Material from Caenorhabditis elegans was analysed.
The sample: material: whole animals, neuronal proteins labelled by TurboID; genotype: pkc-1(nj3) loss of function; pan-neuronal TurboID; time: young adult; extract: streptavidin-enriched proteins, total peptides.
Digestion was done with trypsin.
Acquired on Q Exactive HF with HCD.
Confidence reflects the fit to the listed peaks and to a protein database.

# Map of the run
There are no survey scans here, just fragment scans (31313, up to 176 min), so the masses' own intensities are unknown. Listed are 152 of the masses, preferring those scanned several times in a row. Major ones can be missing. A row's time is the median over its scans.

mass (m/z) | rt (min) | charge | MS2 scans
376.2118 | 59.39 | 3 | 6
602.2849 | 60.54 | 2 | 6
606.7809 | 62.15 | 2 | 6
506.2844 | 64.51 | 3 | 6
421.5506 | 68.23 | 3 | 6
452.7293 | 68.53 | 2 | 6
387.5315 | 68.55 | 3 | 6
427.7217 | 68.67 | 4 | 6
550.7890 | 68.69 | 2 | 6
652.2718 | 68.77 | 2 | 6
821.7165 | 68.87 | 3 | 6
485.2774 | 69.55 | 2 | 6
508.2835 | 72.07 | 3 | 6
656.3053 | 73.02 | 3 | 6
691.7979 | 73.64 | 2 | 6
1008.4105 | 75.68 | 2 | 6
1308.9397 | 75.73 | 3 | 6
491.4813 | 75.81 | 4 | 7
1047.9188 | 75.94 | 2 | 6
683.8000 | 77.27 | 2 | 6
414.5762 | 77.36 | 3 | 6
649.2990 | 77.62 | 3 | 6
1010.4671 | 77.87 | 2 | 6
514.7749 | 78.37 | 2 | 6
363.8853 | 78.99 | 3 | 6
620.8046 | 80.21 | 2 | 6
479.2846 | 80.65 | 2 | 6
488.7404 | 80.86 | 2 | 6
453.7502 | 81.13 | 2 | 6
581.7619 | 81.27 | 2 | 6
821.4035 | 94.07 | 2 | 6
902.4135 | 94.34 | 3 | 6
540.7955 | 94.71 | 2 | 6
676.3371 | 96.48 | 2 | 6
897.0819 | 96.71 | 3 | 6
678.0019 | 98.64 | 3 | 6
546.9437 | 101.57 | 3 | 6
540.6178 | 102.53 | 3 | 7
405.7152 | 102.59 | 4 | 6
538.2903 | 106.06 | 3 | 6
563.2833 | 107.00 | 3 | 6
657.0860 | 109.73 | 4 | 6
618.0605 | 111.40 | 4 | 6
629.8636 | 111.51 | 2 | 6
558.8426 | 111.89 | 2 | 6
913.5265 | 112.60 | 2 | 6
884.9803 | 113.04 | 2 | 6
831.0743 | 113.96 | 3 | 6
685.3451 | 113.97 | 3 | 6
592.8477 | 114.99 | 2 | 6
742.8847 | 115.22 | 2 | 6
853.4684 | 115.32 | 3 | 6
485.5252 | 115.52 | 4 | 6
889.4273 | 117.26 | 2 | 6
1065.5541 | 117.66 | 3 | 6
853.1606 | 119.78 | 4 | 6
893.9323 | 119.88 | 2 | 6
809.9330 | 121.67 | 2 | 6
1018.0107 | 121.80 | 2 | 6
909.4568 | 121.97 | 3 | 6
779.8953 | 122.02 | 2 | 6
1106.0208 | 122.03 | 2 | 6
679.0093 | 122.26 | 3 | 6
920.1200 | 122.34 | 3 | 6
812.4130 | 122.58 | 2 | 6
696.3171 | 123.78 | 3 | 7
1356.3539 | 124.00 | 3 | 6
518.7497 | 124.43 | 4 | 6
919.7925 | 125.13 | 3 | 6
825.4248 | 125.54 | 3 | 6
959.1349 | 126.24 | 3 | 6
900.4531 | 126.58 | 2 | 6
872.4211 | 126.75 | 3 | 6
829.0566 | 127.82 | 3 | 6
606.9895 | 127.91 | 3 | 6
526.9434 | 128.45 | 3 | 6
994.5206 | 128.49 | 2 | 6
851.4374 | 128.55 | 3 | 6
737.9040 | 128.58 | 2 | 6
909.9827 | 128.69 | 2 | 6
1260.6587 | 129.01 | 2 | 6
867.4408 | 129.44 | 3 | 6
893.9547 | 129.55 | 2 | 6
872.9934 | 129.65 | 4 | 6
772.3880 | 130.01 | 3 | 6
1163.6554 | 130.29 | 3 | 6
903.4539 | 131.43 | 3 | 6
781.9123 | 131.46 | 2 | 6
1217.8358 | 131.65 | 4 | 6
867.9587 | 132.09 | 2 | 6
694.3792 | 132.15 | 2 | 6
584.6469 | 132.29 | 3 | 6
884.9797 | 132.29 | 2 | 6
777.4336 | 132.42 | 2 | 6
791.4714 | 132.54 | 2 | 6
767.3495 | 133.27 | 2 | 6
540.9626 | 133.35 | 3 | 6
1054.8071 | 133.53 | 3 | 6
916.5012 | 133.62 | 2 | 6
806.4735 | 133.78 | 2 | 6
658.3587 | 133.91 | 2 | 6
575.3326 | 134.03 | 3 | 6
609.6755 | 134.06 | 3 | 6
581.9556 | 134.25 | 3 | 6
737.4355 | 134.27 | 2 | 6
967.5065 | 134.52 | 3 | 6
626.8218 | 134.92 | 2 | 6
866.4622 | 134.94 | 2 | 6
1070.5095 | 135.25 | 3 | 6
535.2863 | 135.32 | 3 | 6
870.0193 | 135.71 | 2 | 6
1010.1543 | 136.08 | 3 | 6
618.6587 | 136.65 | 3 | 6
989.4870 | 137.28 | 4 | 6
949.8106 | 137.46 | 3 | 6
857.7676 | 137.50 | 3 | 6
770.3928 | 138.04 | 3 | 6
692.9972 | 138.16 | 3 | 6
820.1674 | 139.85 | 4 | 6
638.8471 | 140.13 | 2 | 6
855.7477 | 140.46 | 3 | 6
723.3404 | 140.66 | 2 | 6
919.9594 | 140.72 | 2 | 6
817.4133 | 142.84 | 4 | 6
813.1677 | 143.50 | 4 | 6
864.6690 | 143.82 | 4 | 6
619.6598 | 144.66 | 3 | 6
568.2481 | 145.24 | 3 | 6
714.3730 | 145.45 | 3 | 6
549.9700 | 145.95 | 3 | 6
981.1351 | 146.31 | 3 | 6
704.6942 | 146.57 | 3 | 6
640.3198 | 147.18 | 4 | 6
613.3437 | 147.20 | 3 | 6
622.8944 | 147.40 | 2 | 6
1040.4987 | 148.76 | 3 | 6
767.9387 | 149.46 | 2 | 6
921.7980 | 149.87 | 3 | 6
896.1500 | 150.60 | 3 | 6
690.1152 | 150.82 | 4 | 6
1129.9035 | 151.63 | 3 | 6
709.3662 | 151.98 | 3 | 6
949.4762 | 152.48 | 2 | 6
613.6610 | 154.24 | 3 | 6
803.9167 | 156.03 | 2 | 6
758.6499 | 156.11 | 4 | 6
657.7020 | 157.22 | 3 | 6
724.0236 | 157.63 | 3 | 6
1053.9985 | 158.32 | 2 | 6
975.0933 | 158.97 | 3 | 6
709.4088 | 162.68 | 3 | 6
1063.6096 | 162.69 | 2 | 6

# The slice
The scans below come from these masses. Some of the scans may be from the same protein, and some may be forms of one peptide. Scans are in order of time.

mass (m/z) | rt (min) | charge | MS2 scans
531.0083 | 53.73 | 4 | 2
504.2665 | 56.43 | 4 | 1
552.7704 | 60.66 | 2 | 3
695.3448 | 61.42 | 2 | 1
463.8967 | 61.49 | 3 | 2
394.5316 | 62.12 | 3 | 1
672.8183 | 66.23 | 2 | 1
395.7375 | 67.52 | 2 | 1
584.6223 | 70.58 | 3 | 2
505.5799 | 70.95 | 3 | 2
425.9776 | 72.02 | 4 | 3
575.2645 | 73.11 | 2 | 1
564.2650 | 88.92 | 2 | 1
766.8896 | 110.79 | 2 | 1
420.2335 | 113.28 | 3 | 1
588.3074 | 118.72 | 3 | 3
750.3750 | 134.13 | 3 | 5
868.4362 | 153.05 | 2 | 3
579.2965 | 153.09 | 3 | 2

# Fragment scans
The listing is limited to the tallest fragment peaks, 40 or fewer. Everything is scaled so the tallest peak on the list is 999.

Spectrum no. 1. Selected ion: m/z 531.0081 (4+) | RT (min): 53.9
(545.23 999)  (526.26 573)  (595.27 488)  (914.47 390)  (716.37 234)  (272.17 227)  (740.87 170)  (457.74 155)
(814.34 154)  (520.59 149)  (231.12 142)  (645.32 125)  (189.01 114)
Suggested sequence: GTDRDPGDQKHPTTSQQPR (90%)
Peak labels:
| m/z | ion |
|---|---|
| 272.17 | y2 |
| 716.37 | y6 |
| 914.47 | y8 |
| 457.74 | y8²⁺ |
| 526.26 | y9²⁺ |
| 545.23 | b5 |
| 814.34 | b8 |
| 595.27 | b11-H2O²⁺ |

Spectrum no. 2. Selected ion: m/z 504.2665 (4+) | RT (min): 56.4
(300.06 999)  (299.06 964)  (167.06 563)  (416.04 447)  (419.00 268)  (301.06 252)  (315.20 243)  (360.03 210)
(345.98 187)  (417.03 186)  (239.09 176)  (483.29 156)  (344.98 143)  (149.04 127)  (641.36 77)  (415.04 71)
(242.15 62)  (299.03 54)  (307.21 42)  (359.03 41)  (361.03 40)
Suggested sequence: SKKTETAAPETTQSAPAPAK (60%)
Peak labels:
| m/z | ion |
|---|---|
| 315.20 | y3 |
| 483.29 | y5 |
| 242.15 | y5²⁺ |
| 641.36 | y7 |

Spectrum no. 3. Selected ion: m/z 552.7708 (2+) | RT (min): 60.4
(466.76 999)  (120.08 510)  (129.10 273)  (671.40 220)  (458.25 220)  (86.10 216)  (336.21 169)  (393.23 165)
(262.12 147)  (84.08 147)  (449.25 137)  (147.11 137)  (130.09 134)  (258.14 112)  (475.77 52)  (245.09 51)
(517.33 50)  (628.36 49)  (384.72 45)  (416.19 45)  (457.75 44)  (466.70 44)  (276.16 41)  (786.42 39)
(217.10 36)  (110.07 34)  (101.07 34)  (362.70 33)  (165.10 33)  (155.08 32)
Suggested sequence: unknown

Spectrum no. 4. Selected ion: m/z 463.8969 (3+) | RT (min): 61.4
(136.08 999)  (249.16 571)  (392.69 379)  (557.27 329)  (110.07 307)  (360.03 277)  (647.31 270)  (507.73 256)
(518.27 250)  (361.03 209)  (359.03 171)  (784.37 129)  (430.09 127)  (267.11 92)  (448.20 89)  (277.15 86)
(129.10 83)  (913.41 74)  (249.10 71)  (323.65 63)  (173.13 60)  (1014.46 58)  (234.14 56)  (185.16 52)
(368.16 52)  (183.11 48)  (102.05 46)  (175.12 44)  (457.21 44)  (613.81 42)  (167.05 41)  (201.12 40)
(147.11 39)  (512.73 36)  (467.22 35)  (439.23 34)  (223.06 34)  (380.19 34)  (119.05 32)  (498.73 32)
Suggested sequence: YIVTEHEGSQAR (99%)
Peak labels:
| m/z | ion |
|---|---|
| 175.12 | y1 |
| 518.27 | y5 |
| 647.31 | y6 |
| 784.37 | y7 |
| 392.69 | y7²⁺ |
| 913.41 | y8 |
| 457.21 | y8²⁺ |
| 1014.46 | y9 |
| 507.73 | y9²⁺ |
| 557.27 | y10²⁺ |
| 613.81 | y11²⁺ |
| 277.15 | b2 |
| 448.20 | y8-H2O²⁺ |
| 498.73 | y9-H2O²⁺ |
| 249.16 | a2 |
| 173.13 | internal VT-CO |
| 183.11 | internal VT-H2O |
| 201.12 | internal VT |
| 249.10 | internal EH-H2O |
| 267.11 | internal EH |
| 368.16 | internal TEH |
| 467.22 | internal VTEH |
| 102.05 | immonium E |
| 110.07 | immonium H |
| 136.08 | immonium Y |

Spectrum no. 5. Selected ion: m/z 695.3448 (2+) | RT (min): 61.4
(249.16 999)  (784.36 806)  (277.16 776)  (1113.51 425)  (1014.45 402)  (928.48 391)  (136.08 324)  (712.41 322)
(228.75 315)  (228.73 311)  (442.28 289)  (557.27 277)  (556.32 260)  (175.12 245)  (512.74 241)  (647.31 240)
Same neutral mass as scan 4, at another charge and at about the same time. Recurring here: scan 4's b2, y1, y6, y7, y9 and y10²⁺.
Suggested sequence: YIVTEHEGSQAR (90%)
Peak labels:
| m/z | ion |
|---|---|
| 175.12 | y1 |
| 647.31 | y6 |
| 784.36 | y7 |
| 1014.45 | y9 |
| 557.27 | y10²⁺ |
| 277.16 | b2 |
| 249.16 | a2 |
| 136.08 | immonium Y |

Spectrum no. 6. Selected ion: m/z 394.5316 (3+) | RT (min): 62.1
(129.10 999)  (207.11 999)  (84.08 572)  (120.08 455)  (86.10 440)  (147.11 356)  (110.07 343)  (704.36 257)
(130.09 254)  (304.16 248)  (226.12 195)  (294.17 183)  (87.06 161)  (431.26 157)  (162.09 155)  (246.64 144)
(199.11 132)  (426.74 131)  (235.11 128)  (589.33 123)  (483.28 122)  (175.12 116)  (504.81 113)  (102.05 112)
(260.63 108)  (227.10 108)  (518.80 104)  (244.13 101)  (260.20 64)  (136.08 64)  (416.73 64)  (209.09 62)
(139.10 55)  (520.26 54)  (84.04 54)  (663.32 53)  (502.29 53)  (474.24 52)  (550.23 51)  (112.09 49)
Suggested sequence: SFDKDSAGNLK (99%)
Peak labels:
| m/z | ion |
|---|---|
| 147.11 | y1 |
| 260.20 | y2 |
| 431.26 | y4 |
| 502.29 | y5 |
| 589.33 | y6 |
| 704.36 | y7 |
| 416.73 | y8²⁺ |
| 474.24 | y9²⁺ |
| 235.11 | b2 |
| 129.10 | y1-H2O |
| 130.09 | y1-NH3 |
| 207.11 | a2 |
| 244.13 | internal DK |
| 84.08 | immonium K-NH3 |
| 86.10 | immonium L/I |
| 87.06 | immonium N |
| 120.08 | immonium F |

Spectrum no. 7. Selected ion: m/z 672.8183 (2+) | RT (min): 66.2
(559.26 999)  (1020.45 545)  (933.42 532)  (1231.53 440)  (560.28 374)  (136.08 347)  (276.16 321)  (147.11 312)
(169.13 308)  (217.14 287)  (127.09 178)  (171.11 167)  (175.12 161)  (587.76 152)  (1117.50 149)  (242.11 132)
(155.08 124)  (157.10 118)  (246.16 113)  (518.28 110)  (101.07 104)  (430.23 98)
Suggested sequence: IGGPSGNDELEEK (99%)
Peak labels:
| m/z | ion |
|---|---|
| 147.11 | y1 |
| 276.16 | y2 |
| 518.28 | y4 |
| 933.42 | y8 |
| 1020.45 | y9 |
| 1117.50 | y10 |
| 559.26 | y10²⁺ |
| 587.76 | y11²⁺ |
| 1231.53 | y12 |
| 171.11 | b2 |
| 127.09 | internal GP-CO |
| 155.08 | internal GP |
| 242.11 | internal GPS |

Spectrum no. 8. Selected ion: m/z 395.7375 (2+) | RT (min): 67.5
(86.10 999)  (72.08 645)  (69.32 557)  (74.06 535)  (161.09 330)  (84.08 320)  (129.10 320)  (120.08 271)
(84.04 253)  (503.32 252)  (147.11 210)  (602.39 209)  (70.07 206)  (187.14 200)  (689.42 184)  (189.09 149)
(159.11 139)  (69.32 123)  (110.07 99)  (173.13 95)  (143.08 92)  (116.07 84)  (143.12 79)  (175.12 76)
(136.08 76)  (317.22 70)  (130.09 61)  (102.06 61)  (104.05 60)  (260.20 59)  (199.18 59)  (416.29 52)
Suggested sequence: TSVSVGLK (99%)
Peak labels:
| m/z | ion |
|---|---|
| 147.11 | y1 |
| 260.20 | y2 |
| 317.22 | y3 |
| 416.29 | y4 |
| 503.32 | y5 |
| 602.39 | y6 |
| 689.42 | y7 |
| 189.09 | b2 |
| 129.10 | y1-H2O |
| 130.09 | y1-NH3 |
| 74.06 | a1 |
| 161.09 | a2 |
| 72.08 | immonium V |
| 84.08 | immonium K-NH3 |
| 86.10 | immonium L/I |

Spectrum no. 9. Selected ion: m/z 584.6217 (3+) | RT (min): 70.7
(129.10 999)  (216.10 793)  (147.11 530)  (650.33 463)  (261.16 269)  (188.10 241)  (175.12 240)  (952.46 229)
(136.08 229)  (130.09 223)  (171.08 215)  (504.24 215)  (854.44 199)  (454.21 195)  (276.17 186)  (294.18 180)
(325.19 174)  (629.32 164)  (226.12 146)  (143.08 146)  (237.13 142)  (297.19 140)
Suggested sequence: KQNFHENPQYATFK (90%)
Peak labels:
| m/z | ion |
|---|---|
| 147.11 | y1 |
| 294.18 | y2 |
| 629.32 | y5 |
| 854.44 | y7 |
| 129.10 | y1-H2O |
| 130.09 | y1-NH3 |
| 136.08 | immonium Y |

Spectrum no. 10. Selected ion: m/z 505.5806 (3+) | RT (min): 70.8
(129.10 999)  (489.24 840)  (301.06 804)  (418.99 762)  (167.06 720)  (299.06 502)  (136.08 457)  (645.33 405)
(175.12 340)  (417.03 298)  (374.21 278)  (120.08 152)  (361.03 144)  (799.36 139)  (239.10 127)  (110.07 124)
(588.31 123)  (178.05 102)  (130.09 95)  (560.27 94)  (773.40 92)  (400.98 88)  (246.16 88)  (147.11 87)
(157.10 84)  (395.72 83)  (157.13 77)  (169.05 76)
Suggested sequence: KTDFYSGAGVDQAR (99%)
Peak labels:
| m/z | ion |
|---|---|
| 175.12 | y1 |
| 246.16 | y2 |
| 374.21 | y3 |
| 489.24 | y4 |
| 588.31 | y5 |
| 645.33 | y6 |
| 773.40 | y8 |
| 799.36 | b7 |
| 120.08 | immonium F |
| 136.08 | immonium Y |

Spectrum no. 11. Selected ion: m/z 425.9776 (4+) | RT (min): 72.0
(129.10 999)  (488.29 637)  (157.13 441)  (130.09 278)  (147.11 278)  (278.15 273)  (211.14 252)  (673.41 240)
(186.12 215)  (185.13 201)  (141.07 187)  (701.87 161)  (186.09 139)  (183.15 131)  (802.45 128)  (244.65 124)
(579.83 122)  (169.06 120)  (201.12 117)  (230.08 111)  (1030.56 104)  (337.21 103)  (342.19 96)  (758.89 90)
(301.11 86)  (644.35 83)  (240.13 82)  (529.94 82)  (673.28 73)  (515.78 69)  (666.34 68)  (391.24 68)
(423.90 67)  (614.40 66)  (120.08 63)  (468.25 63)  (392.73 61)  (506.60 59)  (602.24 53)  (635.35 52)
Suggested sequence: LANDEKDLEGKPLMK (99%)
Peak labels:
| m/z | ion |
|---|---|
| 147.11 | y1 |
| 278.15 | y2 |
| 391.24 | y3 |
| 488.29 | y4 |
| 244.65 | y4²⁺ |
| 673.41 | y6 |
| 337.21 | y6²⁺ |
| 802.45 | y7 |
| 1030.56 | y9 |
| 515.78 | y9²⁺ |
| 579.83 | y10²⁺ |
| 644.35 | y11²⁺ |
| 701.87 | y12²⁺ |
| 468.25 | y12³⁺ |
| 758.89 | y13²⁺ |
| 529.94 | y14³⁺ |
| 185.13 | b2 |
| 129.10 | y1-H2O |
| 130.09 | y1-NH3 |
| 392.73 | y7-H2O²⁺ |
| 635.35 | y11-H2O²⁺ |
| 157.13 | a2 |
| 183.15 | internal PL-CO |
| 186.09 | internal AN |
| 186.12 | internal GK |
| 211.14 | internal PL |
| 230.08 | internal ND |
| 301.11 | internal AND |
| 342.19 | internal PLM |

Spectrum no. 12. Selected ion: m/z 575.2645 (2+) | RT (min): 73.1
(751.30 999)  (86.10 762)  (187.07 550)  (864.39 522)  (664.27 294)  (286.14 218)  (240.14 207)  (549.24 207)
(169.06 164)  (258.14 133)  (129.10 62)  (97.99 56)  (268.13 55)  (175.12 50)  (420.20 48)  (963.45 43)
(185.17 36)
Suggested sequence: EGVLSDENMR (99%)
Peak labels:
| m/z | ion |
|---|---|
| 175.12 | y1 |
| 420.20 | y3 |
| 549.24 | y4 |
| 664.27 | y5 |
| 751.30 | y6 |
| 864.39 | y7 |
| 963.45 | y8 |
| 187.07 | b2 |
| 286.14 | b3 |
| 169.06 | b2-H2O |
| 268.13 | b3-H2O |
| 258.14 | a3 |
| 86.10 | immonium L/I |

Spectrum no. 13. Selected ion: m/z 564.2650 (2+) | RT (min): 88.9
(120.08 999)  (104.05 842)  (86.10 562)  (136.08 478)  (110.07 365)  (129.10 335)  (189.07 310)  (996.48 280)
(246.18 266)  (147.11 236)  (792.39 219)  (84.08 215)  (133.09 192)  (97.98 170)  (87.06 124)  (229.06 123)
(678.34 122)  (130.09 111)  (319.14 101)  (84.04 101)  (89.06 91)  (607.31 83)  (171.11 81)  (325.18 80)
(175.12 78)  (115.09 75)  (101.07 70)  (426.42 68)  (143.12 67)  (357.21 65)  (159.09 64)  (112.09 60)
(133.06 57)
Suggested sequence: MGFNATMEVK (99%)
Peak labels:
| m/z | ion |
|---|---|
| 147.11 | y1 |
| 246.18 | y2 |
| 607.31 | y5 |
| 678.34 | y6 |
| 792.39 | y7 |
| 996.48 | y9 |
| 189.07 | b2 |
| 129.10 | y1-H2O |
| 130.09 | y1-NH3 |
| 357.21 | y3-H2O |
| 319.14 | internal GFN |
| 84.04 | immonium E-H2O |
| 84.08 | immonium K-NH3 |
| 87.06 | immonium N |
| 104.05 | immonium M |
| 120.08 | immonium F |

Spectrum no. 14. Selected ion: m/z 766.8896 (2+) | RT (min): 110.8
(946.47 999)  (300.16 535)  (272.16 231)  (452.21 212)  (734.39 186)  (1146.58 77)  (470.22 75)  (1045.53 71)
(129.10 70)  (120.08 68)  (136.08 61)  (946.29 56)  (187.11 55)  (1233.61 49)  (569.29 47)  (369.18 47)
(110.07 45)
Suggested sequence: [Acetyl]-SGLSTVPDNINFAR (90%)
Peak labels:
| m/z | ion |
|---|---|
| 734.39 | y6 |
| 946.47 | y8 |
| 1045.53 | y9 |
| 1146.58 | y10 |
| 1233.61 | y11 |
| 300.16 | b3 |
| 369.18 | b4-H2O |
| 470.22 | b5-H2O |
| 569.29 | b6-H2O |
| 272.16 | a3 |
| 120.08 | immonium F |

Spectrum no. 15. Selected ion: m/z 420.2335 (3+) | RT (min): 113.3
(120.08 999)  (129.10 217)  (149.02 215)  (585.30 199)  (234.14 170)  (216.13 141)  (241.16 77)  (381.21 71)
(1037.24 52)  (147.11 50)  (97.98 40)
Suggested sequence: SKLPTFGFFSK (99%)
Peak labels:
| m/z | ion |
|---|---|
| 147.11 | y1 |
| 234.14 | y2 |
| 381.21 | y3 |
| 585.30 | y5 |
| 216.13 | b2 |
| 129.10 | y1-H2O |
| 120.08 | immonium F |

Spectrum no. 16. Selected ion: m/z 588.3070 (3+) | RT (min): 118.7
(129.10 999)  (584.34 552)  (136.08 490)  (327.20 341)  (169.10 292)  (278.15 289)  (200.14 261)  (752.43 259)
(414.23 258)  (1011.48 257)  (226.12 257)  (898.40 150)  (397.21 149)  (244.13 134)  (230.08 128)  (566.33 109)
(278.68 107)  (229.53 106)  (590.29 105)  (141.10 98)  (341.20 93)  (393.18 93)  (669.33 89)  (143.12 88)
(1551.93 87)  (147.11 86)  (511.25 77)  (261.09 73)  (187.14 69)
Suggested sequence: GLKEGVPALDNYLDKM (90%)
Peak labels:
| m/z | ion |
|---|---|
| 278.15 | y2 |
| 393.18 | y3 |
| 669.33 | y5 |
| 898.40 | y7 |
| 1011.48 | y8 |
| 590.29 | y10²⁺ |
| 584.34 | b6 |
| 341.20 | b7²⁺ |
| 752.43 | b8 |
| 141.10 | b3-H2O²⁺ |
| 566.33 | b6-H2O |
| 143.12 | a2 |
| 169.10 | internal PA |
| 230.08 | internal DN |
| 244.13 | internal DK |
| 397.21 | internal PALD |
| 414.23 | internal KEGV |
| 511.25 | internal PALDN |
| 136.08 | immonium Y |

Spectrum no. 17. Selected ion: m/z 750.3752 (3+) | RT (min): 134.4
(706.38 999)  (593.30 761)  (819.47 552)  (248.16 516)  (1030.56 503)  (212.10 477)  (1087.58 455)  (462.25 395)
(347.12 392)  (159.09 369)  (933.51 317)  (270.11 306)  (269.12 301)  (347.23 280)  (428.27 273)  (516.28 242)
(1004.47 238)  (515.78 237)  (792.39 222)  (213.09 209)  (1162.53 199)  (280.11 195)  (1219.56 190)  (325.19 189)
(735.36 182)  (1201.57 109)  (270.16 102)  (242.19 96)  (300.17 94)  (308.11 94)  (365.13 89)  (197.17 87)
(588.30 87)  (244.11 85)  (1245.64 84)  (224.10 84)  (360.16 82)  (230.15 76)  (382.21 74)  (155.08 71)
Suggested sequence: KIWC[Carbamidomethyl]FGPDGTGPNLLMDVTK (99%)
Peak labels:
| m/z | ion |
|---|---|
| 248.16 | y2 |
| 347.23 | y3 |
| 462.25 | y4 |
| 593.30 | y5 |
| 706.38 | y6 |
| 819.47 | y7 |
| 933.51 | y8 |
| 1030.56 | y9 |
| 515.78 | y9²⁺ |
| 1087.58 | y10 |
| 1245.64 | y12 |
| 242.19 | b2 |
| 428.27 | b3 |
| 588.30 | b4 |
| 735.36 | b5 |
| 792.39 | b6 |
| 1004.47 | b8 |
| 1162.53 | b10 |
| 1219.56 | b11 |
| 230.15 | y2-H2O |
| 155.08 | internal GP |
| 212.10 | internal PN |
| 213.09 | internal PD |
| 269.12 | internal GPN |
| 270.11 | internal GPD |
| 280.11 | internal C[Carbamidomethyl]F-CO |
| 300.17 | internal IW |
| 308.11 | internal C[Carbamidomethyl]F |
| 325.19 | internal PNL |
| 347.12 | internal WC[Carbamidomethyl] |
| 360.16 | internal LMD |
| 365.13 | internal C[Carbamidomethyl]FG |
| 382.21 | internal GPNL |
| 159.09 | immonium W |
| 516.28 | y9²⁺ isotope |

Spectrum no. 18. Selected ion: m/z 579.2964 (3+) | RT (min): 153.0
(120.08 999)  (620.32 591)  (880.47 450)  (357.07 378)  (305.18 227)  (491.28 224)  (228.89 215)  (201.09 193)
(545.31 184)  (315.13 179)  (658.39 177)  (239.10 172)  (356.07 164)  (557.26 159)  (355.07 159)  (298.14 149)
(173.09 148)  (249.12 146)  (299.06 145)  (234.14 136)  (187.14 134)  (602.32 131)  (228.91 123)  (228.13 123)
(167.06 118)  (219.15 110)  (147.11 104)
Suggested sequence: AEINEAVEFIESVASK (99%)
Peak labels:
| m/z | ion |
|---|---|
| 147.11 | y1 |
| 234.14 | y2 |
| 305.18 | y3 |
| 491.28 | y5 |
| 620.32 | y6 |
| 880.47 | y8 |
| 201.09 | b2 |
| 557.26 | b5 |
| 602.32 | y6-H2O |
| 173.09 | a2 |
| 228.13 | internal IN |
| 315.13 | internal NEA |
| 120.08 | immonium F |

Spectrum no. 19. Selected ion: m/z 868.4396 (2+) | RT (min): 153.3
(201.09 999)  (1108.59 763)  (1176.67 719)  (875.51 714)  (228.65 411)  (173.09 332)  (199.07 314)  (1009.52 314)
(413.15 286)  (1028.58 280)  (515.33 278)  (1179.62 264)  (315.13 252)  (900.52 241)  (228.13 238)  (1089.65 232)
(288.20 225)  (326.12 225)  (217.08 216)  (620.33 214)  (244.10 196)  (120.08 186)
Suggested sequence: AEINEAVEFIESVASK (90%)
Peak labels:
| m/z | ion |
|---|---|
| 620.33 | y6 |
| 1009.52 | y9 |
| 1108.59 | y10 |
| 1179.62 | y11 |
| 201.09 | b2 |
| 173.09 | a2 |
| 315.13 | internal NEA |
| 120.08 | immonium F |

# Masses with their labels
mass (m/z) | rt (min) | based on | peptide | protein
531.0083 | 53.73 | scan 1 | GTDRDPGDQKHPTTSQQPR | frm-1
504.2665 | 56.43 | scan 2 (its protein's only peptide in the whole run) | SKKTETAAPETTQSAPAPAK (uncertain) | CUE domain-containing protein (Q9N4I3), if the peptide is right (rests on one peptide)
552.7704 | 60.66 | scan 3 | unknown | -
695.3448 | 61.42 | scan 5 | YIVTEHEGSQAR | sec-23
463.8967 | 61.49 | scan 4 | YIVTEHEGSQAR | sec-23
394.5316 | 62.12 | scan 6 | SFDKDSAGNLK | sec-23
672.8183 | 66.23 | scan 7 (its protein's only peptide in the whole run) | IGGPSGNDELEEK | F26H9.5 (rests on one peptide)
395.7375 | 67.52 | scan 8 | TSVSVGLK | nud-1
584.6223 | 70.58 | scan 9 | KQNFHENPQYATFK | sec-23
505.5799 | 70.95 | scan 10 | KTDFYSGAGVDQAR | nud-1
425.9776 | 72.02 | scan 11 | LANDEKDLEGKPLMK | eef-2
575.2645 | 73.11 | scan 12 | EGVLSDENMR | eef-2
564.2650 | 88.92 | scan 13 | MGFNATMEVK | sec-23
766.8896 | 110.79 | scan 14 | [Acetyl]-SGLSTVPDNINFAR | iars-1
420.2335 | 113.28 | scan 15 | SKLPTFGFFSK | frm-1
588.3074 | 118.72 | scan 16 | GLKEGVPALDNYLDKM | eef-2
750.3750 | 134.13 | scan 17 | KIWC[Carbamidomethyl]FGPDGTGPNLLMDVTK | eef-2
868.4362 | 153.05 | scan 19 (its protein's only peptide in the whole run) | AEINEAVEFIESVASK | Phosphatidylglycerophosphatase and protein-tyrosine phosphatase 1 (I2HA91) (rests on one peptide)
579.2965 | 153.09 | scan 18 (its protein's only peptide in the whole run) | AEINEAVEFIESVASK | Phosphatidylglycerophosphatase and protein-tyrosine phosphatase 1 (I2HA91) (rests on one peptide)

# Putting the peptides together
- Scans 1 and 15: 2 peptides of Moesin/ezrin/radixin homolog 1 (frm-1, G5EEG8). These scans cover residues 2-20 and 1207-1217 of its 4648 residues.
- Scans 4, 5, 6, 9 and 13: 4 peptides of Protein transport protein SEC23 (sec-23, Q9U2Z1). These scans cover residues 446-466, 727-740 and 763-774 of its 821 residues.
- Scans 8 and 10: 2 peptides of Nuclear migration protein nudC (nud-1, G5EE74). These scans cover residues 36-49 and 194-201 of its 320 residues.
- Scans 11, 12, 16 and 17: 4 peptides of Elongation factor 2 (eef-2, P29691). These scans cover residues 317-331, 642-661, 683-692 and 837-852 of its 852 residues.